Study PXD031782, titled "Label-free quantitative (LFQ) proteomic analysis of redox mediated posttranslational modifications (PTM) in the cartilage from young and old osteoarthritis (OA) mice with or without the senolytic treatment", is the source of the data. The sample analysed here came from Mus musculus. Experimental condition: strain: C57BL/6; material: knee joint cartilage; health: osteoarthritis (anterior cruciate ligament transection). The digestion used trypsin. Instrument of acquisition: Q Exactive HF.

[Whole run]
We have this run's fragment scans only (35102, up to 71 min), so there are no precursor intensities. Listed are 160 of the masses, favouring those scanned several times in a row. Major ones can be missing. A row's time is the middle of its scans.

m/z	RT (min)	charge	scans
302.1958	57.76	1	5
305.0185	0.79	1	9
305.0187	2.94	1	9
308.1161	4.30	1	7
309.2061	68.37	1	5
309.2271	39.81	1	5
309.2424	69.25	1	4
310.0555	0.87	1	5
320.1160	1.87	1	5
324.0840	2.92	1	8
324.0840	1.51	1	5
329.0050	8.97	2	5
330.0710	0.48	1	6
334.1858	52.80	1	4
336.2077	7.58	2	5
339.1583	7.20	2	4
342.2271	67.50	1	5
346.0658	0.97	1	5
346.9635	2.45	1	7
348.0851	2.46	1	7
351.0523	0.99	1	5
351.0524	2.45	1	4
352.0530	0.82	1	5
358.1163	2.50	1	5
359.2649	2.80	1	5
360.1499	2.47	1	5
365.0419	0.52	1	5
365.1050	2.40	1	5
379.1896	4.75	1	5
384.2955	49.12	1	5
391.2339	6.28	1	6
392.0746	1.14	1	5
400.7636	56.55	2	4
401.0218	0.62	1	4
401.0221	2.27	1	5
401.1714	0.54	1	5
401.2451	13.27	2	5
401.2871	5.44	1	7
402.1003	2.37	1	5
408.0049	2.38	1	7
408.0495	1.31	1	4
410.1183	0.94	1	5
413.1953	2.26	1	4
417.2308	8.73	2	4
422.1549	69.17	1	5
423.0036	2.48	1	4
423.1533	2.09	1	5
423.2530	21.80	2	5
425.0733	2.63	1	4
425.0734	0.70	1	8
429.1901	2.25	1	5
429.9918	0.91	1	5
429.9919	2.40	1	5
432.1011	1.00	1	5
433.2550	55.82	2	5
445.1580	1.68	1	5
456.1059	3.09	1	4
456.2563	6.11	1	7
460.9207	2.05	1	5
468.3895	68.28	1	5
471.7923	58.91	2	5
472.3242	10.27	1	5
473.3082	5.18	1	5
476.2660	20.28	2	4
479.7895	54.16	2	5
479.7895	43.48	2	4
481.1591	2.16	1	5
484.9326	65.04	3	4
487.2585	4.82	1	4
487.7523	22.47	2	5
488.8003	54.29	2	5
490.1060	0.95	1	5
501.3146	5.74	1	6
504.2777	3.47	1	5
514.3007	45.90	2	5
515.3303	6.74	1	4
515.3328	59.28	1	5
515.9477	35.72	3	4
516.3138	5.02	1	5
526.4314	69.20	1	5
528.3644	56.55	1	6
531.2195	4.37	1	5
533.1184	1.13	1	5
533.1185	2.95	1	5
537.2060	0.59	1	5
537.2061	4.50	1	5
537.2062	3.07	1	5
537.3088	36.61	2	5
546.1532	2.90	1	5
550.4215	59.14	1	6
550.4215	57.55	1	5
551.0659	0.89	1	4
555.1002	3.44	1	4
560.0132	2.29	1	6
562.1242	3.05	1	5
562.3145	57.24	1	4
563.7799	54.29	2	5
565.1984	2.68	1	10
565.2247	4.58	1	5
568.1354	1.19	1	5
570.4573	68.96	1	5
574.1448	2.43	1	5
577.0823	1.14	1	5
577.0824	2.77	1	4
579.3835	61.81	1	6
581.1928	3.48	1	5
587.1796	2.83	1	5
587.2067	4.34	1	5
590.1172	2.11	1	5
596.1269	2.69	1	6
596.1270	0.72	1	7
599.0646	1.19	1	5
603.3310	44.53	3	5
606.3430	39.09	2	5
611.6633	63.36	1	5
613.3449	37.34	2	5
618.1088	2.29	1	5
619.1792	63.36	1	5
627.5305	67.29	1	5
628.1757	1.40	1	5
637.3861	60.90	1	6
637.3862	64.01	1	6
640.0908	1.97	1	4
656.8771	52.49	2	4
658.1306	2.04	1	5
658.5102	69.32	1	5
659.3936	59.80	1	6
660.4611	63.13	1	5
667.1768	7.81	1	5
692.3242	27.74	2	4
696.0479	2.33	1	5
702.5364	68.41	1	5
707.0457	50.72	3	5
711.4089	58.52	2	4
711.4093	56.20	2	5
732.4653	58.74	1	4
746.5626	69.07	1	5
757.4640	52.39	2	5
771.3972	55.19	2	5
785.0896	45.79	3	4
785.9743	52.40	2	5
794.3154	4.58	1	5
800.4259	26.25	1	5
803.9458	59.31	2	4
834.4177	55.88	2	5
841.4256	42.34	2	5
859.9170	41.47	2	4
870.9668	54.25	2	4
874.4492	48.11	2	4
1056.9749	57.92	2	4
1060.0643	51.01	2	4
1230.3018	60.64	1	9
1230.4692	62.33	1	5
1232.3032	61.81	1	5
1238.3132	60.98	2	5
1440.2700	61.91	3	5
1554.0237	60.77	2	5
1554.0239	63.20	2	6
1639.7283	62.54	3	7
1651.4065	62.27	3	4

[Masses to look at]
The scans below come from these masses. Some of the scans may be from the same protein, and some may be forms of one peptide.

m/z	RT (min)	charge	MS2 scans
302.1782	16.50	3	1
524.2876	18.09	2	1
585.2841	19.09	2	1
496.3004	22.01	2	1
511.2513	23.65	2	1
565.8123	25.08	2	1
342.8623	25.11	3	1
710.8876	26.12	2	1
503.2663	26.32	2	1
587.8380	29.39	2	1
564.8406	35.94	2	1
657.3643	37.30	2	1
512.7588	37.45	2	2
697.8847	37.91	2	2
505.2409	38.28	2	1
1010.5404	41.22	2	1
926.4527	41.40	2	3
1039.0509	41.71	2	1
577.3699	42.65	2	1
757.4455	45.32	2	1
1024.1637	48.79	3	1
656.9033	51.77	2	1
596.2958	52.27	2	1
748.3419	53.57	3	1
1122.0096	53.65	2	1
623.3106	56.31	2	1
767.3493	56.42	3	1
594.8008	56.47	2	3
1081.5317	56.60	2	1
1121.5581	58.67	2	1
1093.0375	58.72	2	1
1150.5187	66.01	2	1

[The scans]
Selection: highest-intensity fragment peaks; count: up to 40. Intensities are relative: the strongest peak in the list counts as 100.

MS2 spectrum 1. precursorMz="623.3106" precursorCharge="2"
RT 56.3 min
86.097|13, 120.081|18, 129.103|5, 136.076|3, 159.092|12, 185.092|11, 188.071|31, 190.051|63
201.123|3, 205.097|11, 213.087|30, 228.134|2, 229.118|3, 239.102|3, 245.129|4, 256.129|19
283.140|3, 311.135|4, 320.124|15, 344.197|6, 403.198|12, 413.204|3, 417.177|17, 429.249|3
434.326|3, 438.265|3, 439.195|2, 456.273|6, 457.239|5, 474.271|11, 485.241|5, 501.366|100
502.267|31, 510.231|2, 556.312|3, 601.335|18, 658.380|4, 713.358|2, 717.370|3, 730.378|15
Fragment matches: 205.097 y1 +W; 320.124 y2 +D; 417.177 y3 +P; 256.129 b2 +[Carbamidomethyl]-TP; 403.198 b3 +F; 502.267 b4 +V; 601.335 b5 +V; 730.378 b6 +E; 228.134 a2; 474.271 a4; 344.197 int. PFV; 120.081 Imm-F; 159.092 Imm-W
Proposed peptides:
- [Carbamidomethyl]-TPFVVEVPDW, fair
Source protein: Peptidyl-prolyl cis-trans isomerase C (Ppic, P30412), if the peptide is right

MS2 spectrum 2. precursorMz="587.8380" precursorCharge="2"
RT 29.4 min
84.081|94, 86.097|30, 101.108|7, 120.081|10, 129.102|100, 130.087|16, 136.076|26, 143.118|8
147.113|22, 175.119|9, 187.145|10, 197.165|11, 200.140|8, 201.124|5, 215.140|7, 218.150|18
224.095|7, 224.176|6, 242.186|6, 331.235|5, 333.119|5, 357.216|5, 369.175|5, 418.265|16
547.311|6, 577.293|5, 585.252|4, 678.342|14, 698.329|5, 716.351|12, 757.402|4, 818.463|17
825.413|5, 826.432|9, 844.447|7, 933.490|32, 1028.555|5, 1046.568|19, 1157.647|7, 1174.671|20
Fragment matches: 147.113 y1 +K; 418.265 y4 +ASL; 547.311 y5 +E; 818.463 y8 +TGI; 933.490 y9 +D; 1046.568 y10 +I; 242.186 b2 +KI; 357.216 b3 +D; 757.402 b7; 1028.555 b10 +ASL; 129.102 y1-H2O; 130.087 y1-NH3; 224.176 b2-H2O; 101.108 a1; 1174.671 prec; 84.081 Imm-K-NH3; 86.097 Imm-L/I
Proposed peptides:
- KIDTGIEASLK, good
- KIDTGIESALK, speculative
These differ by one swap of neighbours.
Source protein: Armadillo repeat-containing X-linked protein 5 (Armcx5, Q3UZB0)

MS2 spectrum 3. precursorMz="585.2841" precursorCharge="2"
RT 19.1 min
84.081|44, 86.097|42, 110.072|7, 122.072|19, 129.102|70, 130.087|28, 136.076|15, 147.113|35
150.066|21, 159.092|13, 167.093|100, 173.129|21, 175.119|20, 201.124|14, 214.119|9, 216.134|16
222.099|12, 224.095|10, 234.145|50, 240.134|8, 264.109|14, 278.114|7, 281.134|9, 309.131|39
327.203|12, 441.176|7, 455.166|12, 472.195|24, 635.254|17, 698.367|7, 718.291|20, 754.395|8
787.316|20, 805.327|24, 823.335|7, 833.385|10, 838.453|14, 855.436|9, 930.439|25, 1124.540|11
Fragment matches: 147.113 y1 +K; 234.145 y2 +S; 698.367 y6; 309.131 b2 +[Carbamidomethyl]-HN; 472.195 b3 +Y; 635.254 b4 +Y; 823.335 b6 +TS; 129.102 y1-H2O; 130.087 y1-NH3; 216.134 y2-H2O; 455.166 b3-NH3; 718.291 b5-H2O; 805.327 b6-H2O; 167.093 a1; 281.134 a2; 173.129 int. SI-CO; 201.124 int. SI; 278.114 int. NY; 441.176 int. NYY; 84.081 Imm-K-NH3; 86.097 Imm-L/I; 110.072 Imm-H; 136.076 Imm-Y
Proposed peptides:
- [Carbamidomethyl]-HNYYTSISK, fair
- H[Carbamidomethyl]NYYTSISK, speculative
The doubt is over which residue is modified.
Source protein: Phosphoglycerate mutase 2 (Pgam2, O70250), if the peptide is right

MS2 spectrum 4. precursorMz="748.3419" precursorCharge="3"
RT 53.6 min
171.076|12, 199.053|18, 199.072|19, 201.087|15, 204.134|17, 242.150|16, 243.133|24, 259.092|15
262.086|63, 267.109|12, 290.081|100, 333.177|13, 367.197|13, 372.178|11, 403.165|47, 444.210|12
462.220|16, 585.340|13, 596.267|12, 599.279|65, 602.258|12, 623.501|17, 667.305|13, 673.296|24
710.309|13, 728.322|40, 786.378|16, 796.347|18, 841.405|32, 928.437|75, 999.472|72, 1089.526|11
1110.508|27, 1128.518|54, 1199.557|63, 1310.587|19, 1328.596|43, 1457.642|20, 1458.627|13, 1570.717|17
Fragment matches: 204.134 y2 +GK; 333.177 y3 +E; 462.220 y4 +E; 599.279 y5 +H; 728.322 y6 +E; 841.405 y7 +L; 928.437 y8 +S; 999.472 y9 +A; 1128.518 y10 +E; 1199.557 y11 +A; 1328.596 y12 +E; 1457.642 y13 +E; 1570.717 y14 +L; 290.081 b2 +C[Carbamidomethyl]E; 403.165 b3 +L; 602.258 b5 +QA; 673.296 b6 +A; 786.378 b7 +L; 444.210 y4-H2O; 710.309 y6-H2O; 1110.508 y10-H2O; 1310.587 y12-H2O; 262.086 a2; 201.087 int. EA; 242.150 int. LQ; 243.133 int. EL; 259.092 int. EE; 267.109 int. EH; 372.178 int. LEE
Proposed peptides:
- C[Carbamidomethyl]ELQAALEEAEASLEHEEGK, tentative
- C[Carbamidomethyl]EIQAALEEAEASLEHEEGK, tentative
Leucine and isoleucine cannot be told apart here.
Source protein: Myosin-2 (Myh2, G3UW82) (or a close relative)

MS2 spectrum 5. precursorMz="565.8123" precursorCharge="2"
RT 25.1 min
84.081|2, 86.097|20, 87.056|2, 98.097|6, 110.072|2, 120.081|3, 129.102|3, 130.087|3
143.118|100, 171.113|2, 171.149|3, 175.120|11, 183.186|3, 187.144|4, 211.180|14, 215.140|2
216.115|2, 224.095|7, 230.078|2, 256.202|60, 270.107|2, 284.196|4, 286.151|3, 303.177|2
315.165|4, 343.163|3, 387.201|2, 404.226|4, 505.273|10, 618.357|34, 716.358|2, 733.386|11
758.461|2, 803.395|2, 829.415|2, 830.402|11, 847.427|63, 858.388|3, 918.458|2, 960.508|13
Fragment matches: 175.120 y1 +R; 303.177 y2 +Q; 404.226 y3 +T; 505.273 y4 +T; 618.357 y5 +L; 733.386 y6 +D; 847.427 y7 +N; 960.508 y8 +I; 171.113 b1 +[Carbamidomethyl]-L; 284.196 b2 +I; 286.151 y2-NH3; 387.201 y3-NH3; 716.358 y6-NH3; 829.415 y7-H2O; 830.402 y7-NH3; 143.118 a1; 256.202 a2; 187.144 int. LT-CO; 215.140 int. LT; 230.078 int. ND; 343.163 int. IND; 86.097 Imm-L/I; 87.056 Imm-N
Proposed peptides:
- [Carbamidomethyl]-LINDLTTQR, good
Source protein: Myosin-2 (Myh2, G3UW82)

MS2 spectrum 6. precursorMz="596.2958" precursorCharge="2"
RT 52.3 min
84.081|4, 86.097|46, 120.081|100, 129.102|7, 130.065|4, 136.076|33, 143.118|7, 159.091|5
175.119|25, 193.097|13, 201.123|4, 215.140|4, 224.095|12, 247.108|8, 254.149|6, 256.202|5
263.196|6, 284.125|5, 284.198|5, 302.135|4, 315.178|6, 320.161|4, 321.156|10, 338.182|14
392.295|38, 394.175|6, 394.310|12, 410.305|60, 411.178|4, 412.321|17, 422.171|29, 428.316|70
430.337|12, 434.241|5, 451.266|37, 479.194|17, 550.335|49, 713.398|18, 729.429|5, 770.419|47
Fragment matches: 175.119 y1 +R; 338.182 y2 +Y; 451.266 y3 +L; 550.335 y4 +V; 713.398 y5 +Y; 770.419 y6 +G; 422.171 b3 +[Gln->pyro-Glu]-QYF; 479.194 b4 +G; 321.156 y2-NH3; 434.241 y3-NH3; 247.108 a2; 394.175 a3; 320.161 int. GYV; 86.097 Imm-L/I; 120.081 Imm-F; 136.076 Imm-Y
Proposed peptides:
- [Gln->pyro-Glu]-QYFGYVLYR, firm
Source protein: Beta-galactosidase (Glb1, P23780)

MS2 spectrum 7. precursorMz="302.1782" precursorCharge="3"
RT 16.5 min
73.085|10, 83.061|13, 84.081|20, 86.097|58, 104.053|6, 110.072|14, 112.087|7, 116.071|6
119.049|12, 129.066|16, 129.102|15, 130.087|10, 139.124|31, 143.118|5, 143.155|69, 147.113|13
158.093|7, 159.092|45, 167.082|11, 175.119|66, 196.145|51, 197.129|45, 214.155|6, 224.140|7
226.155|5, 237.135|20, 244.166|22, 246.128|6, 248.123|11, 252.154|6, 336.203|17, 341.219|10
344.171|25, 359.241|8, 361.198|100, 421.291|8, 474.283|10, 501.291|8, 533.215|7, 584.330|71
Fragment matches: 147.113 y1 +K; 244.166 y2 +P; 341.219 y3 +P; 237.135 b2 +VH; 336.203 b3 +V; 129.102 y1-H2O; 130.087 y1-NH3; 226.155 y2-H2O; 84.081 Imm-K-NH3; 86.097 Imm-L/I; 110.072 Imm-H
Proposed peptides:
- VHVIDPPK, good
Source protein: Myosin-binding protein C, slow-type (Mybpc1, A0A571BEN1)

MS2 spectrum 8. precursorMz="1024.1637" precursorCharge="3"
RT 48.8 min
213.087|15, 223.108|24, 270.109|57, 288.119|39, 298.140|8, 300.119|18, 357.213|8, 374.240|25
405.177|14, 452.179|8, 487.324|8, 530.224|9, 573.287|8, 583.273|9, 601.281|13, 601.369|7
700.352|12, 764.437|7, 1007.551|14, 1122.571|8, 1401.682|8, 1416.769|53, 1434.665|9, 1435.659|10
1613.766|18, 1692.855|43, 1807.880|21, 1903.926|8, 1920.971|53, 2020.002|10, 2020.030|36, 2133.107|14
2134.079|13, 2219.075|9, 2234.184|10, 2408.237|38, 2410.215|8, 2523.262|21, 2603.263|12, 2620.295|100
Fragment matches: 374.240 y3 +NLK; 487.324 y4 +I; 601.369 y5 +N; 764.437 y6 +Y; 1007.551 y9 +SGV; 1122.571 y10 +D; 1692.855 y15; 1807.880 y16 +D; 1920.971 y17 +I; 2020.030 y18 +V; 2133.107 y19 +L; 2234.184 y20 +T; 2408.237 y22 +SS; 2523.262 y23 +D; 2620.295 y24 +P; 288.119 b3 +AES; 357.213 y3-NH3; 1903.926 y17-NH3; 2603.263 y24-NH3; 270.109 b3-H2O; 530.224 b5-H2O; 213.087 int. PD; 300.119 int. PDS; 601.281 int. PDSSTL
Proposed peptides:
- AESYPDSSTLVIDVAERDDSGVYNINLK, firm
Source protein: Myosin-binding protein C, slow-type (Mybpc1, A0A571BEN1)

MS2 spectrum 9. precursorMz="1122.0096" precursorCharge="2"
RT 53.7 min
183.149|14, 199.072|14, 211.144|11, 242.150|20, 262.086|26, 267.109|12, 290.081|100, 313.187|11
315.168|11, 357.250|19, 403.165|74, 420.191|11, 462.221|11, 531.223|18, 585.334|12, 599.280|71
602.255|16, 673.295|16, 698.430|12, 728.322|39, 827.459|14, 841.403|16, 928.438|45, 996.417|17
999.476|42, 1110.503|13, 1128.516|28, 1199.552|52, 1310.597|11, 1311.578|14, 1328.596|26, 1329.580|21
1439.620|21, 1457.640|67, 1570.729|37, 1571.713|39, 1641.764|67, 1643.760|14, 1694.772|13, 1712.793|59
Fragment matches: 462.221 y4; 599.280 y5 +H; 728.322 y6 +E; 841.403 y7 +L; 928.438 y8 +S; 999.476 y9 +A; 1128.516 y10 +E; 1199.552 y11 +A; 1328.596 y12 +E; 1457.640 y13 +E; 1570.729 y14 +L; 1641.764 y15 +A; 1712.793 y16 +A; 290.081 b2 +C[Carbamidomethyl]E; 403.165 b3 +L; 531.223 b4 +Q; 602.255 b5 +A; 673.295 b6 +A; 315.168 y3-H2O; 1110.503 y10-H2O; 1310.597 y12-H2O; 1311.578 y12-NH3; 1439.620 y13-H2O; 1694.772 y16-H2O; 262.086 a2; 242.150 int. LQ; 267.109 int. EH; 313.187 int. LQA
Proposed peptides:
- C[Carbamidomethyl]ELQAALEEAEASLEHEEGK, tentative
- C[Carbamidomethyl]EIQAALEEAEASLEHEEGK, tentative
Leucine and isoleucine cannot be told apart here.
Source protein: Myosin-2 (Myh2, G3UW82) (or a close relative)

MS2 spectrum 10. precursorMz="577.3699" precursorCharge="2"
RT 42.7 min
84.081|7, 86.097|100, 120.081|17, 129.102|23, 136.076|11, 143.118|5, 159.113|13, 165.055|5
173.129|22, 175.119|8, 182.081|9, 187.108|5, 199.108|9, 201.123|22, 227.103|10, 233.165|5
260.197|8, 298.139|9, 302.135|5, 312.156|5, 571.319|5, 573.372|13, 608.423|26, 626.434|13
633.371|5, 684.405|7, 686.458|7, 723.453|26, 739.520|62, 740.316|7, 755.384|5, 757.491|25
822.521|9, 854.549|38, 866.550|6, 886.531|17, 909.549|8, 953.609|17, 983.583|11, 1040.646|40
Fragment matches: 260.197 y2 +KI; 626.434 y5 +RPL; 739.520 y6 +L; 854.549 y7 +D; 953.609 y8 +V; 1040.646 y9 +S; 201.123 b2 +LS; 684.405 b6; 173.129 a2; 159.113 int. SV-CO; 187.108 int. SV; 302.135 int. SVD; 84.081 Imm-K-NH3; 86.097 Imm-L/I
Proposed peptides:
- LSVDLRPLKI, firm
Source protein: Myosin-binding protein C, slow-type (Mybpc1, A0A571BEN1)

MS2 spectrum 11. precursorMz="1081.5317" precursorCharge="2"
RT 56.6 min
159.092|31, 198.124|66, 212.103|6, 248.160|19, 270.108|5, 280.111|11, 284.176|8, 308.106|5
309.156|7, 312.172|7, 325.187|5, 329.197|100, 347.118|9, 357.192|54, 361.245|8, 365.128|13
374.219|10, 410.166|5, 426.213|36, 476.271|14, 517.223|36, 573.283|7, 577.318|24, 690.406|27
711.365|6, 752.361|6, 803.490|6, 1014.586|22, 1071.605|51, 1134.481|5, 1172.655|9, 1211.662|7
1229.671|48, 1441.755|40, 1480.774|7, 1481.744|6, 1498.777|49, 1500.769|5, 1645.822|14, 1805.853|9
Fragment matches: 248.160 y2 +TK; 361.245 y3 +I; 476.271 y4 +D; 577.318 y5 +T; 690.406 y6 +L; 803.490 y7 +I; 1014.586 y9 +PN; 1071.605 y10 +G; 1172.655 y11 +T; 1229.671 y12 +G; 1441.755 y14 +PD; 1498.777 y15 +G; 357.192 b2 +[Carbamidomethyl]-IW; 517.223 b3 +C[Carbamidomethyl]; 1211.662 y12-H2O; 1480.774 y15-H2O; 1481.744 y15-NH3; 329.197 a2; 212.103 int. PN; 270.108 int. GPD; 280.111 int. C[Carbamidomethyl]F-CO; 308.106 int. C[Carbamidomethyl]F; 325.187 int. PNI; 347.118 int. WC[Carbamidomethyl]; 365.128 int. C[Carbamidomethyl]FG; 159.092 Imm-W
Proposed peptides:
- [Carbamidomethyl]-IWC[Carbamidomethyl]FGPDGTGPNILTDITK, fair
Source protein: Elongation factor 2 (Eef2, P58252), if the peptide is right

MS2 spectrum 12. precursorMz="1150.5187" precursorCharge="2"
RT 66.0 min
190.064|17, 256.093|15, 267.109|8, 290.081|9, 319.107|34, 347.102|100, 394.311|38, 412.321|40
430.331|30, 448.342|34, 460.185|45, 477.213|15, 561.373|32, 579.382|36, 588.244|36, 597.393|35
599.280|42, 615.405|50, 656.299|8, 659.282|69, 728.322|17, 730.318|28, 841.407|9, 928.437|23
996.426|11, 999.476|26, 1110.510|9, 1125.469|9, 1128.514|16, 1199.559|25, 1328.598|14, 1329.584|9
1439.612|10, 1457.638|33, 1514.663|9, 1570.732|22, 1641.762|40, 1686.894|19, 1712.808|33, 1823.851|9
Fragment matches: 599.280 y5; 728.322 y6 +E; 841.407 y7 +L; 928.437 y8 +S; 999.476 y9 +A; 1128.514 y10 +E; 1199.559 y11 +A; 1328.598 y12 +E; 1457.638 y13 +E; 1570.732 y14 +L; 1641.762 y15 +A; 1712.808 y16 +A; 347.102 b2 +[Carbamidomethyl]-C[Carbamidomethyl]E; 460.185 b3 +L; 588.244 b4 +Q; 659.282 b5 +A; 730.318 b6 +A; 1110.510 y10-H2O; 190.064 a1; 319.107 a2; 267.109 int. EH
Proposed peptides:
- [Carbamidomethyl]-C[Carbamidomethyl]ELQAALEEAEASLEHEEGK, speculative
- [Carbamidomethyl]-C[Carbamidomethyl]EIQAALEEAEASLEHEEGK, speculative
Leucine and isoleucine cannot be told apart here.
Source protein: Myosin-2 (Myh2, G3UW82) (or a close relative), if the peptide is right

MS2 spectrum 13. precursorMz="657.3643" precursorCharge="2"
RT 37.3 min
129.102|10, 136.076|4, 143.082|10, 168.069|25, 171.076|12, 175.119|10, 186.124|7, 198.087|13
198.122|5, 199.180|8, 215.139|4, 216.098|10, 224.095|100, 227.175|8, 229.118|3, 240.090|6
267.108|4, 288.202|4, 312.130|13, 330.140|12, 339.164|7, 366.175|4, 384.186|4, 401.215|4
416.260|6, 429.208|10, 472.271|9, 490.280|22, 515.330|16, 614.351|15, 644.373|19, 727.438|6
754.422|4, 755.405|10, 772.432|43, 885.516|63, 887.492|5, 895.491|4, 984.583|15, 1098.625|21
Fragment matches: 175.119 y1 +R; 288.202 y2 +L; 416.260 y3 +Q; 515.330 y4 +V; 644.373 y5 +E; 772.432 y6 +Q; 885.516 y7 +L; 984.583 y8 +V; 1098.625 y9 +N; 216.098 b2 +[Carbamidomethyl]-GT; 330.140 b3 +N; 429.208 b4 +V; 754.422 y6-H2O; 755.405 y6-NH3; 198.087 b2-H2O; 312.130 b3-H2O; 401.215 a4; 229.118 int. EV
Proposed peptides:
- [Carbamidomethyl]-GTNVLQEVQLR, fair
Source protein: Cathepsin G (Ctsg, P28293), if the peptide is right

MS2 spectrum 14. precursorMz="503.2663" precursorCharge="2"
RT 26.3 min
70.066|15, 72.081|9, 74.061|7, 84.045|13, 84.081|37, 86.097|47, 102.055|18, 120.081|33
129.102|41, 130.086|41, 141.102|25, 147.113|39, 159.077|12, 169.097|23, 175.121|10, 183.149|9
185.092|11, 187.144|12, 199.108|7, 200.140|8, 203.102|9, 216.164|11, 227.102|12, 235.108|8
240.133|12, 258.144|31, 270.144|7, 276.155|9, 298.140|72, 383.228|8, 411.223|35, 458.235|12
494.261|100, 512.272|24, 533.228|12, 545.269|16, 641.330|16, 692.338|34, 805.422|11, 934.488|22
Fragment matches: 147.113 y1 +K; 276.155 y2 +E; 934.488 y8; 169.097 b2 +AP; 298.140 b3 +E; 411.223 b4 +L; 129.102 y1-H2O; 130.086 y1-NH3; 258.144 y2-H2O; 641.330 b6-H2O; 141.102 a2; 270.144 a3; 383.228 a4; 494.261 prec-H2O²⁺; 199.108 int. PE-CO; 227.102 int. PE; 70.066 Imm-P; 74.061 Imm-T; 84.045 Imm-E-H2O; 84.081 Imm-K-NH3; 86.097 Imm-L/I; 102.055 Imm-E; 120.081 Imm-F
Proposed peptides:
- APELFTAEK, firm
Source protein: Glycogen debranching enzyme (Agl, F8VPN4)

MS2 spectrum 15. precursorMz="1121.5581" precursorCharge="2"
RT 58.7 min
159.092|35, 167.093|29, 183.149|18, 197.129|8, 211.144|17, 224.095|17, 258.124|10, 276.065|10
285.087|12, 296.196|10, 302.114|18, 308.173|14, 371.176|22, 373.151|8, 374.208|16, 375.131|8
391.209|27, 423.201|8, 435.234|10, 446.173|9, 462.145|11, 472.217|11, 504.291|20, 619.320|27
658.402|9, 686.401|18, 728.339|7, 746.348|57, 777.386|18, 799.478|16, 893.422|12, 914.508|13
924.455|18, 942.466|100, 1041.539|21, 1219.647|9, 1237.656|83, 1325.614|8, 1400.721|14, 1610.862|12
Fragment matches: 746.348 y6; 942.466 y8 +PV; 1041.539 y9 +V; 1237.656 y11 +PV; 1400.721 y12 +Y; 1610.862 y14 +PI; 472.217 b4; 728.339 y6-H2O; 924.455 y8-H2O; 1219.647 y11-H2O; 183.149 int. PI-CO; 197.129 int. PV; 211.144 int. PI; 258.124 int. AW; 276.065 int. DC[Carbamidomethyl]; 296.196 int. PVV; 302.114 int. WD; 308.173 int. H[Carbamidomethyl]L; 371.176 int. C[Carbamidomethyl]PI; 373.151 int. AWD; 374.208 int. PIY; 391.209 int. PVH[Carbamidomethyl]; 423.201 int. H[Carbamidomethyl]LD; 462.145 int. WDC[Carbamidomethyl]; 504.291 int. PVH[Carbamidomethyl]L; 619.320 int. PVH[Carbamidomethyl]LD; 686.401 int. PVVPVH[Carbamidomethyl]; 159.092 Imm-W
Proposed peptides:
- VAWDC[Carbamidomethyl]PIYPVVPVH[Carbamidomethyl]LDGTF, speculative
Source protein: Ear6 protein (Ear6, Q923L7), if the peptide is right

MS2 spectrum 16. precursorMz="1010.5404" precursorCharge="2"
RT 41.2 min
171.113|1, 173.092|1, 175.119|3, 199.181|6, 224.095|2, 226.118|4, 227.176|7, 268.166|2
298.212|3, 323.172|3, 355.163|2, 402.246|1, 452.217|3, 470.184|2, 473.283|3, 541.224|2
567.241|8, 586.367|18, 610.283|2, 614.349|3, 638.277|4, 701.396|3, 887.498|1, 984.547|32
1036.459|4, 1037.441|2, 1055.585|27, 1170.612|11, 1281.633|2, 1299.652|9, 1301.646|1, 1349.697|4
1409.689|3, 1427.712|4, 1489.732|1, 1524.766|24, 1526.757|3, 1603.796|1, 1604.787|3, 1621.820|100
Fragment matches: 175.119 y1 +R; 402.246 y3 +NI; 473.283 y4 +A; 586.367 y5 +I; 701.396 y6 +D; 887.498 y8 +SV; 984.547 y9 +P; 1055.585 y10 +A; 1170.612 y11 +D; 1299.652 y12 +E; 1427.712 y13 +Q; 1524.766 y14 +P; 1621.820 y15 +P; 227.176 b2 +IL; 298.212 b3 +A; 1281.633 y12-H2O; 1603.796 y15-H2O; 1604.787 y15-NH3; 199.181 a2; 173.092 int. AT; 226.118 int. PQ; 323.172 int. PPQ; 355.163 int. PQE; 452.217 int. PPQE; 541.224 int. PQEDA; 567.241 int. PPQED; 638.277 int. PPQEDA
Proposed peptides:
- ILATPPQEDAPSVDIANIR, firm
Source protein: Transketolase (Tkt, P40142)

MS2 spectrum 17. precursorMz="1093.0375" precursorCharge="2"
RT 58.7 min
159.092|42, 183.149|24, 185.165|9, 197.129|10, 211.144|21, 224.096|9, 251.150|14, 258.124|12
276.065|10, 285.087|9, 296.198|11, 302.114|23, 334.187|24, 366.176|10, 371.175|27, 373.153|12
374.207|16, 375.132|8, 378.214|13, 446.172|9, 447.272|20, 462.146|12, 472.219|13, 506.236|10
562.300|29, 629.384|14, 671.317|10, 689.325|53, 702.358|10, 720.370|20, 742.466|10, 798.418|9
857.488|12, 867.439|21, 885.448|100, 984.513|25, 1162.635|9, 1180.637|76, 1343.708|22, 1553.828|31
Fragment matches: 689.325 y6; 885.448 y8 +PV; 984.513 y9 +V; 1180.637 y11 +PV; 1343.708 y12 +Y; 1553.828 y14 +PI; 472.219 b4; 671.317 y6-H2O; 867.439 y8-H2O; 1162.635 y11-H2O; 183.149 int. PI-CO; 197.129 int. PV; 211.144 int. PI; 251.150 int. HL; 258.124 int. AW; 276.065 int. DC[Carbamidomethyl]; 296.198 int. PVV; 302.114 int. WD; 334.187 int. PVH; 366.176 int. HLD; 371.175 int. C[Carbamidomethyl]PI; 373.153 int. AWD; 374.207 int. PIY; 447.272 int. PVHL; 462.146 int. WDC[Carbamidomethyl]; 562.300 int. PVHLD; 159.092 Imm-W
Proposed peptides:
- VAWDC[Carbamidomethyl]PIYPVVPVHLDGTF, good
Source protein: Ear6 protein (Ear6, Q923L7)

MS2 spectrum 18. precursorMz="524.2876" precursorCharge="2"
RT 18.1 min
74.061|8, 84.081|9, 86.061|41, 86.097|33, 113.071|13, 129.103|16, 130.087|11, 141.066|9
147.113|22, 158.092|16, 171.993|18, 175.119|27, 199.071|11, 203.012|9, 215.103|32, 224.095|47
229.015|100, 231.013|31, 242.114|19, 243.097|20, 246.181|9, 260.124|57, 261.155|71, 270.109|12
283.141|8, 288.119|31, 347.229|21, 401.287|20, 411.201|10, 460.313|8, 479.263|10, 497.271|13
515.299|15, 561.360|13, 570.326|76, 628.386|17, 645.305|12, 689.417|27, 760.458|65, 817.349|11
Fragment matches: 147.113 y1 +K; 246.181 y2 +V; 347.229 y3 +T; 460.313 y4 +L; 561.360 y5 +T; 689.417 y7 +GA; 760.458 y8 +A; 288.119 b2 +[Carbamidomethyl]-TE; 129.103 y1-H2O; 130.087 y1-NH3; 270.109 b2-H2O; 260.124 a2; 74.061 Imm-T; 84.081 Imm-K-NH3; 86.097 Imm-L/I
Proposed peptides:
- [Carbamidomethyl]-TEAGATLTVK, fair
Source protein: Myosin-2 (Myh2, G3UW82), if the peptide is right

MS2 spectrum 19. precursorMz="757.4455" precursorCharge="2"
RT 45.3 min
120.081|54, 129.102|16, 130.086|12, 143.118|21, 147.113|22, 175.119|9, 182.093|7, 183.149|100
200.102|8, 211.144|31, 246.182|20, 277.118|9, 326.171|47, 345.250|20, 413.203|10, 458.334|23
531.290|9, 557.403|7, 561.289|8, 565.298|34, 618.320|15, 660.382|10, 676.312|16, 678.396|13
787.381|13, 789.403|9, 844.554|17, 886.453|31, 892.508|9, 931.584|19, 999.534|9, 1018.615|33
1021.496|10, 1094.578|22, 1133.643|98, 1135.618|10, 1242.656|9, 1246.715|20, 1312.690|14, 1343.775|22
Fragment matches: 147.113 y1 +K; 246.182 y2 +V; 345.250 y3 +V; 458.334 y4 +I; 557.403 y5 +V; 844.554 y8 +SSL; 931.584 y9 +S; 1018.615 y10 +S; 1133.643 y11 +D; 1246.715 y12 +L; 1343.775 y13 +P; 129.102 y1-H2O; 130.086 y1-NH3; 565.298 b6-H2O; 143.118 a2; 183.149 int. IP-CO; 211.144 int. IP; 326.171 int. PLD; 413.203 int. PLDS
Proposed peptides:
- GIPLDSSSSLVIVVK, firm
Source protein: Myoferlin (Myof, Q69ZN7)

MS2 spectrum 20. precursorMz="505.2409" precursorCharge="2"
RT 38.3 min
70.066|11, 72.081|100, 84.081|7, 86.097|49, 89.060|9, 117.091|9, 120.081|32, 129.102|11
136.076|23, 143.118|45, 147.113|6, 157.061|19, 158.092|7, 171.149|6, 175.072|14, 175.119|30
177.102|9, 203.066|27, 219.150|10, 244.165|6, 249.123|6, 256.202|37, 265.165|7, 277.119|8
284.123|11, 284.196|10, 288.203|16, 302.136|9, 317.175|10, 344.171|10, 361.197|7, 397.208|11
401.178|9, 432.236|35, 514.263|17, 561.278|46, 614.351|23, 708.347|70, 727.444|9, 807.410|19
Fragment matches: 175.119 y1 +R; 361.197 y2 +W; 432.236 y3 +A; 561.278 y4 +E; 708.347 y5 +F; 807.410 y6 +V; 203.066 b2 +SD; 302.136 b3 +V; 158.092 y1-NH3; 344.171 y2-NH3; 284.123 b3-H2O; 175.072 a2; 249.123 int. FE-CO; 277.119 int. FE; 72.081 Imm-V; 120.081 Imm-F
Proposed peptides:
- SDVFEAWR, firm
Source protein: Alpha-N-acetylglucosaminidase (Naglu, O88325)

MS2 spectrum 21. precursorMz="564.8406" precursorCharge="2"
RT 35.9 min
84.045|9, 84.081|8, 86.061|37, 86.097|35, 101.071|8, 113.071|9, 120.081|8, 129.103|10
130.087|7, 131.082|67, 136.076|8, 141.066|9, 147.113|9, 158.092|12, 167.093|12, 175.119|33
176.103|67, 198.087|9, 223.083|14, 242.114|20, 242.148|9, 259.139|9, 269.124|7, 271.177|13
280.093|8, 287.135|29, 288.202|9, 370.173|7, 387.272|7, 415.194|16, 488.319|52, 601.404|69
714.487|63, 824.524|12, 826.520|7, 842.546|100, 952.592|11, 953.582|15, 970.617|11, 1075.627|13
Fragment matches: 175.119 y1 +R; 288.202 y2 +L; 387.272 y3 +V; 488.319 y4 +T; 601.404 y5 +I; 714.487 y6 +L; 842.546 y7 +Q; 287.135 b2 +[Carbamidomethyl]-TQ; 415.194 b3 +Q; 158.092 y1-NH3; 271.177 y2-NH3; 952.592 y8-H2O; 953.582 y8-NH3; 269.124 b2-H2O; 131.082 a1; 259.139 a2; 242.148 int. QL; 84.045 Imm-Q-NH3; 86.097 Imm-L/I; 101.071 Imm-Q
Proposed peptides:
- [Carbamidomethyl]-TQQLITVLR, fair
Source protein: Cathepsin G (Ctsg, P28293), if the peptide is right

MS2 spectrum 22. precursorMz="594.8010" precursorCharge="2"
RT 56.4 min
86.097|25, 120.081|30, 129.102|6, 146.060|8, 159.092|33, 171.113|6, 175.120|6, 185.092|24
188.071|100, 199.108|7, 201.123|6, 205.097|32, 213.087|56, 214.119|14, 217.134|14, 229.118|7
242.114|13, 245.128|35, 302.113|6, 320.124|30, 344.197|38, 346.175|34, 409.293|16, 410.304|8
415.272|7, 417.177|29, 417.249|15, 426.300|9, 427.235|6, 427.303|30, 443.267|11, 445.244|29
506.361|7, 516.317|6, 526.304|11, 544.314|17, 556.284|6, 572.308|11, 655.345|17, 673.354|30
Fragment matches: 205.097 y1 +W; 320.124 y2 +D; 417.177 y3 +P; 199.108 b2 +TP; 346.175 b3 +F; 445.244 b4 +V; 544.314 b5 +V; 673.354 b6 +E; 302.113 y2-H2O; 427.235 b4-H2O; 526.304 b5-H2O; 655.345 b6-H2O; 171.113 a2; 417.249 a4; 516.317 a5; 344.197 int. PFV; 443.267 int. PFVV; 572.308 int. PFVVE; 120.081 Imm-F; 159.092 Imm-W
Proposed peptides:
- TPFVVEVPDW, firm
Source protein: Peptidyl-prolyl cis-trans isomerase C (Ppic, P30412)

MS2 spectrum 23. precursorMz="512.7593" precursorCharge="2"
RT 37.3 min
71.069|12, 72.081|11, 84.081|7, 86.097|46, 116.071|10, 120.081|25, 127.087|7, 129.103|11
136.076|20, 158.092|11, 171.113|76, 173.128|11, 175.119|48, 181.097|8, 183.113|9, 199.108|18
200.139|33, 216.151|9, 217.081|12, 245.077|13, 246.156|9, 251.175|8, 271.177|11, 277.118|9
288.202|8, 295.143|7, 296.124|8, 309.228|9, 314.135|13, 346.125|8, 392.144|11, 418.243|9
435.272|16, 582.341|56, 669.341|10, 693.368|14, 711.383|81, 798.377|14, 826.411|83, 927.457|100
Fragment matches: no ion series assigned
Proposed peptides: no reliable match

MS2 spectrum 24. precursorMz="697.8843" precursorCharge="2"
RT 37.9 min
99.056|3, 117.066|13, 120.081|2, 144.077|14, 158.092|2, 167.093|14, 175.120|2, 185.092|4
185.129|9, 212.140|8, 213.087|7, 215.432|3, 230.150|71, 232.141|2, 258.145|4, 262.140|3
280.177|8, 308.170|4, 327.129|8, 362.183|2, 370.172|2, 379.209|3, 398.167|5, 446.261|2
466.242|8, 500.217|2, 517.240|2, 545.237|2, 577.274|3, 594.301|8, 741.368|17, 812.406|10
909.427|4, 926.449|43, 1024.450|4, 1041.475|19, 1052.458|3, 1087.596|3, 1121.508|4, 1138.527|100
Fragment matches: 262.140 y2 +DK; 446.261 y4 +AI; 1087.596 y11; 308.170 b2 +[Carbamidomethyl]-HL; 379.209 b3 +A; 167.093 a1; 280.177 a2
Proposed peptides:
- [Carbamidomethyl]-HLAGLGLTEAIDK, speculative
Source protein: Serpin H1 (Serpinh1, P19324), if the peptide is right

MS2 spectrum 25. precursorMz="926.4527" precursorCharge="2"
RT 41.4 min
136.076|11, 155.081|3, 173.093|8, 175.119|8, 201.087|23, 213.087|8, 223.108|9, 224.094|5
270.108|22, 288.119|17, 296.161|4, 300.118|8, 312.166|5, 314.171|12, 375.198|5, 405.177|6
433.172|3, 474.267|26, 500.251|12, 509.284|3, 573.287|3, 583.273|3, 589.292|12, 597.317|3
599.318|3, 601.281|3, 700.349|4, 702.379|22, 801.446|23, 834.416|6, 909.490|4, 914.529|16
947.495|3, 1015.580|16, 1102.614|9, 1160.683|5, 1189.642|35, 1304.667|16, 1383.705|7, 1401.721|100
Compared with scan 8, the neutral mass is about 1218.58 Da lighter. Shared peaks include that scan's b3. Moved by the same mass: that scan's y15 to 474.267 (y4 here), y16 to 589.292 (y5 here), y17 to 702.379 (y6 here), y18 to 801.446 (y7 here), y19 to 914.529 (y8 here).
Fragment matches: 175.119 y1 +R; 375.198 y3 +AE; 474.267 y4 +V; 589.292 y5 +D; 702.379 y6 +I; 801.446 y7 +V; 914.529 y8 +L; 1015.580 y9 +T; 1102.614 y10 +S; 1189.642 y11 +S; 1304.667 y12 +D; 1401.721 y13 +P; 201.087 b2 +AE; 288.119 b3 +S; 1383.705 y13-H2O; 270.108 b3-H2O; 433.172 b4-H2O; 173.093 a2; 213.087 int. PD; 300.118 int. PDS; 601.281 int. PDSSTL; 136.076 Imm-Y
Proposed peptides:
- AESYPDSSTLVIDVAER, firm
Source protein: Myosin-binding protein C, slow-type (Mybpc1, A0A571BEN1)

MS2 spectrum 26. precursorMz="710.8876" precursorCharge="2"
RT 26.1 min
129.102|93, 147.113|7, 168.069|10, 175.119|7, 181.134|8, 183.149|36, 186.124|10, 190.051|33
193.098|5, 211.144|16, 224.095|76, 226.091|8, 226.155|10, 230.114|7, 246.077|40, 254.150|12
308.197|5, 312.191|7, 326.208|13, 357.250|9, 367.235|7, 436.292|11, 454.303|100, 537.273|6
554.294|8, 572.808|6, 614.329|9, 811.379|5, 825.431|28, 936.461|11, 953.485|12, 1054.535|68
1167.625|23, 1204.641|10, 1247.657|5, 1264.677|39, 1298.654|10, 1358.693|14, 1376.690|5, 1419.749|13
Fragment matches: 147.113 y1 +K; 357.250 y3 +PL; 454.303 y4 +P; 614.329 y5 +C[Carbamidomethyl]; 825.431 y7 +NP; 953.485 y8 +Q; 1054.535 y9 +T; 1167.625 y10 +I; 1264.677 y11 +P; 254.150 b2 +[Carbamidomethyl]-VP; 367.235 b3 +I; 436.292 y4-H2O; 936.461 y8-NH3; 1247.657 y11-NH3; 129.102 a1; 226.155 a2; 183.149 int. PI-CO; 211.144 int. PI; 230.114 int. TQ; 308.197 int. PPL; 312.191 int. PIT; 554.294 int. PITQN
Proposed peptides:
- [Carbamidomethyl]-VPITQNPC[Carbamidomethyl]PPLK, good
Source protein: Ig-like domain-containing protein (Q9D8L4)

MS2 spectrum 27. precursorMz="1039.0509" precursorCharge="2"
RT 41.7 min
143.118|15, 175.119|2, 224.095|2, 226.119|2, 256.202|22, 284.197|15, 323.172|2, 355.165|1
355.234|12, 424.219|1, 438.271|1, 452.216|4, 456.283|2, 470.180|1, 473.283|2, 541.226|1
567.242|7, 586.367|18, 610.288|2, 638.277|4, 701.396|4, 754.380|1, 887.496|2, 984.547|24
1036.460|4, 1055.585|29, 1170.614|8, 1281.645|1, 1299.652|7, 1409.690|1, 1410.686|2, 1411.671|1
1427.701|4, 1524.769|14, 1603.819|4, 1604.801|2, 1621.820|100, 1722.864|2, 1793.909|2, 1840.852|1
Compared with scan 16, this peptide measures about 57.02 Da heavier. The peaks in common include scan 16's y8, y9, y10, y11, y12, y13, y14 and y15. Moved by the same mass: that scan's b2 to 284.197, b3 to 355.234.
Fragment matches: 175.119 y1 +R; 473.283 y4 +ANI; 586.367 y5 +I; 701.396 y6 +D; 887.496 y8 +SV; 984.547 y9 +P; 1055.585 y10 +A; 1170.614 y11 +D; 1299.652 y12 +E; 1427.701 y13 +Q; 1524.769 y14 +P; 1621.820 y15 +P; 1722.864 y16 +T; 1793.909 y17 +A; 284.197 b2 +[Carbamidomethyl]-IL; 355.234 b3 +A; 456.283 b4 +T; 1604.801 b15; 1281.645 y12-H2O; 1409.690 y13-H2O; 1410.686 y13-NH3; 754.380 y14-NH3²⁺; 1603.819 y15-H2O; 438.271 b4-H2O; 143.118 a1; 256.202 a2; 226.119 int. PQ; 323.172 int. PPQ; 424.219 int. TPPQ; 452.216 int. PPQE; 541.226 int. PQEDA; 567.242 int. PPQED; 638.277 int. PPQEDA
Proposed peptides:
- [Carbamidomethyl]-ILATPPQEDAPSVDIANIR, fair
Source protein: Transketolase (Tkt, P40142), if the peptide is right

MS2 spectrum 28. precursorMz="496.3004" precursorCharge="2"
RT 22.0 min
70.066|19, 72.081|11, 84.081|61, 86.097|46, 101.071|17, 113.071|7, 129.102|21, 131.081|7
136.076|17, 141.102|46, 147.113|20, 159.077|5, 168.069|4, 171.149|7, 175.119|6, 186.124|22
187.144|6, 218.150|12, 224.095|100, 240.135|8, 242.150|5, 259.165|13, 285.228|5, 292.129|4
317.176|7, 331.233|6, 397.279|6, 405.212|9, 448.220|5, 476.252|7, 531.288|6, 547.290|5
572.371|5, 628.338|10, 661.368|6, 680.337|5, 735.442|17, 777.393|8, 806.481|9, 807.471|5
Fragment matches: 147.113 y1 +K; 218.150 y2 +A; 331.233 y3 +L; 572.371 y6 +GLA; 735.442 y7 +Y; 806.481 y8 +A; 186.124 b1 +[Carbamidomethyl]-K; 661.368 b6; 129.102 y1-H2O; 240.135 b2-NH3; 242.150 int. GLA; 292.129 int. AYG; 405.212 int. AYGL; 84.081 Imm-K-NH3; 86.097 Imm-L/I; 136.076 Imm-Y
Proposed peptides:
- [Carbamidomethyl]-KAYGLALAK, good
- K[Carbamidomethyl]AYGLALAK, speculative
The doubt is over which residue is modified.
Source protein: Transketolase (Tkt, P40142)

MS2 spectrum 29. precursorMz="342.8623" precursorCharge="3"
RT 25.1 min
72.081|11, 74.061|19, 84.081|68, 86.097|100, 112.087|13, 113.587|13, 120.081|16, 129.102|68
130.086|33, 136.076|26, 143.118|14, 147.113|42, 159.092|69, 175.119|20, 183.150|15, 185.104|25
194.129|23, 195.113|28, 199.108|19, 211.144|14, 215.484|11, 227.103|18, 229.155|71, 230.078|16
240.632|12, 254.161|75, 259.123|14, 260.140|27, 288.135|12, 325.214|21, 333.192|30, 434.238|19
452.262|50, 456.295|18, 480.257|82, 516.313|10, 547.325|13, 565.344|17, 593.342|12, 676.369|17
Fragment matches: 147.113 y1 +K; 74.061 y1²⁺; 333.192 y2 +W; 434.238 y3 +T; 547.325 y4 +L; 676.369 y5 +E; 254.161 b2 +PR; 480.257 b4 +PE; 240.632 b4²⁺; 593.342 b5 +L; 129.102 y1-H2O; 130.086 y1-NH3; 452.262 a4; 565.344 a5; 199.108 int. PE-CO; 227.103 int. PE; 260.140 int. TW-CO; 288.135 int. TW; 84.081 Imm-K-NH3; 86.097 Imm-L/I; 112.087 Imm-R-NH3; 159.092 Imm-W
Proposed peptides:
- PRPELTWK, firm
Source protein: Myosin-binding protein C, slow-type (Mybpc1, A0A571BEN1)

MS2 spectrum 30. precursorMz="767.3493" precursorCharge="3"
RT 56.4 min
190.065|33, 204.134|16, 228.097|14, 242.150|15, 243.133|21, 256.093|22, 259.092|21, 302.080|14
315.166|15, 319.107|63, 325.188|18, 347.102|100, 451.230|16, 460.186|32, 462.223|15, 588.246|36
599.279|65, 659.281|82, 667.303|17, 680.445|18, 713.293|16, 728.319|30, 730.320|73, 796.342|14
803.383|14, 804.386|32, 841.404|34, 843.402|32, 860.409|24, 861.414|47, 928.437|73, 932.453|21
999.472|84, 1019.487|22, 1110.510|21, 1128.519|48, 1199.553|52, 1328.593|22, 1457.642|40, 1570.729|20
Fragment matches: 204.134 y2 +GK; 462.223 y4 +EE; 599.279 y5 +H; 728.319 y6 +E; 841.404 y7 +L; 928.437 y8 +S; 999.472 y9 +A; 1128.519 y10 +E; 1199.553 y11 +A; 1328.593 y12 +E; 1457.642 y13 +E; 1570.729 y14 +L; 347.102 b2 +[Carbamidomethyl]-C[Carbamidomethyl]E; 460.186 b3 +L; 588.246 b4 +Q; 659.281 b5 +A; 730.320 b6 +A; 843.402 b7 +L; 315.166 y3-H2O; 1110.510 y10-H2O; 713.293 b6-NH3; 190.065 a1; 319.107 a2; 242.150 int. LQ; 243.133 int. EL; 259.092 int. EE
Proposed peptides:
- [Carbamidomethyl]-C[Carbamidomethyl]ELQAALEEAEASLEHEEGK, speculative
- [Carbamidomethyl]-C[Carbamidomethyl]EIQAALEEAEASLEHEEGK, speculative
Leucine and isoleucine cannot be told apart here.
Source protein: Myosin-2 (Myh2, G3UW82) (or a close relative), if the peptide is right

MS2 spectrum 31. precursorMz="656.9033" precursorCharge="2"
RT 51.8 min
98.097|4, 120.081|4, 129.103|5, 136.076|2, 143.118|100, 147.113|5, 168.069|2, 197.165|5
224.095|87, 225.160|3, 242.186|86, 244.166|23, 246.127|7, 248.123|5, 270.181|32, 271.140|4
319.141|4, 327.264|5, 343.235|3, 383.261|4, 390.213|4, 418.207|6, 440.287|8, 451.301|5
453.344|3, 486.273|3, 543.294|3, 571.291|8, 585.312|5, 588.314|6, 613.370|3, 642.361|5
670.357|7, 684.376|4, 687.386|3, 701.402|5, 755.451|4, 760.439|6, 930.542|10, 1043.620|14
Fragment matches: 147.113 y1 +K; 244.166 y2 +P; 343.235 y3 +V; 613.370 y6 +GNV; 760.439 y7 +F; 930.542 y9 +GL; 1043.620 y10 +I; 270.181 b2 +[Carbamidomethyl]-IV; 383.261 b3 +I; 440.287 b4 +G; 129.103 y1-H2O; 143.118 a1; 242.186 a2; 271.140 int. GNV; 319.141 int. FGN; 418.207 int. FGNV; 120.081 Imm-F
Proposed peptides:
- [Carbamidomethyl]-IVIGLFGNVVPK, fair
Source protein: Peptidyl-prolyl cis-trans isomerase C (Ppic, P30412), if the peptide is right

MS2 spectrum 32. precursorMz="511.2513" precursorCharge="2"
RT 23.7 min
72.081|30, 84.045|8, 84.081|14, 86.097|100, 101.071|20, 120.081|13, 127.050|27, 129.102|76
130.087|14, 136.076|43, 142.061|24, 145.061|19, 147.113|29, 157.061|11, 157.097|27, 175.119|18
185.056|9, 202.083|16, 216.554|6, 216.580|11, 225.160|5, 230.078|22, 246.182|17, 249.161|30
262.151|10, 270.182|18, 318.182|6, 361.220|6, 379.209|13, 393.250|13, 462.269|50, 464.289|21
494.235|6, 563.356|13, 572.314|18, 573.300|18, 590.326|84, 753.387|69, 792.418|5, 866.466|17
Fragment matches: no ion series assigned
Proposed peptides: no reliable match

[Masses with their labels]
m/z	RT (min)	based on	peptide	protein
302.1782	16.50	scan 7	VHVIDPPK	Mybpc1
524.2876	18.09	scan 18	[Carbamidomethyl]-TEAGATLTVK (uncertain)	Myh2, if the peptide is right
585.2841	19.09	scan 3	[Carbamidomethyl]-HNYYTSISK (uncertain)	Pgam2, if the peptide is right
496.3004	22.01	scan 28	[Carbamidomethyl]-KAYGLALAK (site uncertain)	Tkt
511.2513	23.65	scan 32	unknown	-
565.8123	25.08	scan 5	[Carbamidomethyl]-LINDLTTQR	Myh2
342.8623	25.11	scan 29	PRPELTWK	Mybpc1
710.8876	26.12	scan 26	[Carbamidomethyl]-VPITQNPC[Carbamidomethyl]PPLK	Ig-like domain-containing protein (Q9D8L4)
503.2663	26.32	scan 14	APELFTAEK	Agl
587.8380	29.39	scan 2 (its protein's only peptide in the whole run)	KIDTGIEASLK	Armcx5 (rests on one peptide)
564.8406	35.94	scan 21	[Carbamidomethyl]-TQQLITVLR (uncertain)	Ctsg, if the peptide is right
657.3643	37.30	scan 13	[Carbamidomethyl]-GTNVLQEVQLR (uncertain)	Ctsg, if the peptide is right
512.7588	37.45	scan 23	unknown	-
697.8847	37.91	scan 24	[Carbamidomethyl]-HLAGLGLTEAIDK (only a guess)	Serpinh1, if the peptide is right
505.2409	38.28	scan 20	SDVFEAWR	Naglu
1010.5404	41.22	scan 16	ILATPPQEDAPSVDIANIR	Tkt
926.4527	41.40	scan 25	AESYPDSSTLVIDVAER	Mybpc1
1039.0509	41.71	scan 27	[Carbamidomethyl]-ILATPPQEDAPSVDIANIR (uncertain)	Tkt, if the peptide is right
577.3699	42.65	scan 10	LSVDLRPLKI	Mybpc1
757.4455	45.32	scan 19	GIPLDSSSSLVIVVK	Myof
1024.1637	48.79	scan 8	AESYPDSSTLVIDVAERDDSGVYNINLK	Mybpc1
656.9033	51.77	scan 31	[Carbamidomethyl]-IVIGLFGNVVPK (uncertain)	Ppic, if the peptide is right
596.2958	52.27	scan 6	[Gln->pyro-Glu]-QYFGYVLYR	Glb1
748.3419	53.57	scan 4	C[Carbamidomethyl]ELQAALEEAEASLEHEEGK (I or L uncertain)	Myh2 (or a close relative)
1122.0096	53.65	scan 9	C[Carbamidomethyl]ELQAALEEAEASLEHEEGK (I or L uncertain)	Myh2 (or a close relative)
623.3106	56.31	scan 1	[Carbamidomethyl]-TPFVVEVPDW (uncertain)	Ppic, if the peptide is right
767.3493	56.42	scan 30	[Carbamidomethyl]-C[Carbamidomethyl]ELQAALEEAEASLEHEEGK (only a guess)	Myh2 (or a close relative), if the peptide is right
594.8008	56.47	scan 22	TPFVVEVPDW	Ppic
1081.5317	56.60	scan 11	[Carbamidomethyl]-IWC[Carbamidomethyl]FGPDGTGPNILTDITK (uncertain)	Eef2, if the peptide is right
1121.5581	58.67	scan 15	VAWDC[Carbamidomethyl]PIYPVVPVH[Carbamidomethyl]LDGTF (only a guess)	Ear6, if the peptide is right
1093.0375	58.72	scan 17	VAWDC[Carbamidomethyl]PIYPVVPVHLDGTF	Ear6
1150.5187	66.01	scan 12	[Carbamidomethyl]-C[Carbamidomethyl]ELQAALEEAEASLEHEEGK (only a guess)	Myh2 (or a close relative), if the peptide is right

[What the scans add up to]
- Scans 4, 5 and 9: 2 peptides of Myosin-2 (Myh2, G3UW82). These scans cover residues 1276-1284 and 1545-1564 of its 1942 residues. 1 of the peptides could also come from a close relative. Scans 12, 18 and 30 may belong here too.
- Scans 7, 8, 10, 25 and 29: 5 peptides of Myosin-binding protein C, slow-type (Mybpc1, A0A571BEN1). These scans cover residues 413-422, 503-510, 562-589 and 836-843 of its 1139 residues.
- Scans 16 and 28: 2 peptides of Transketolase (Tkt, P40142). These scans cover residues 284-302 and 319-327 of its 623 residues. Scan 27 may belong here too.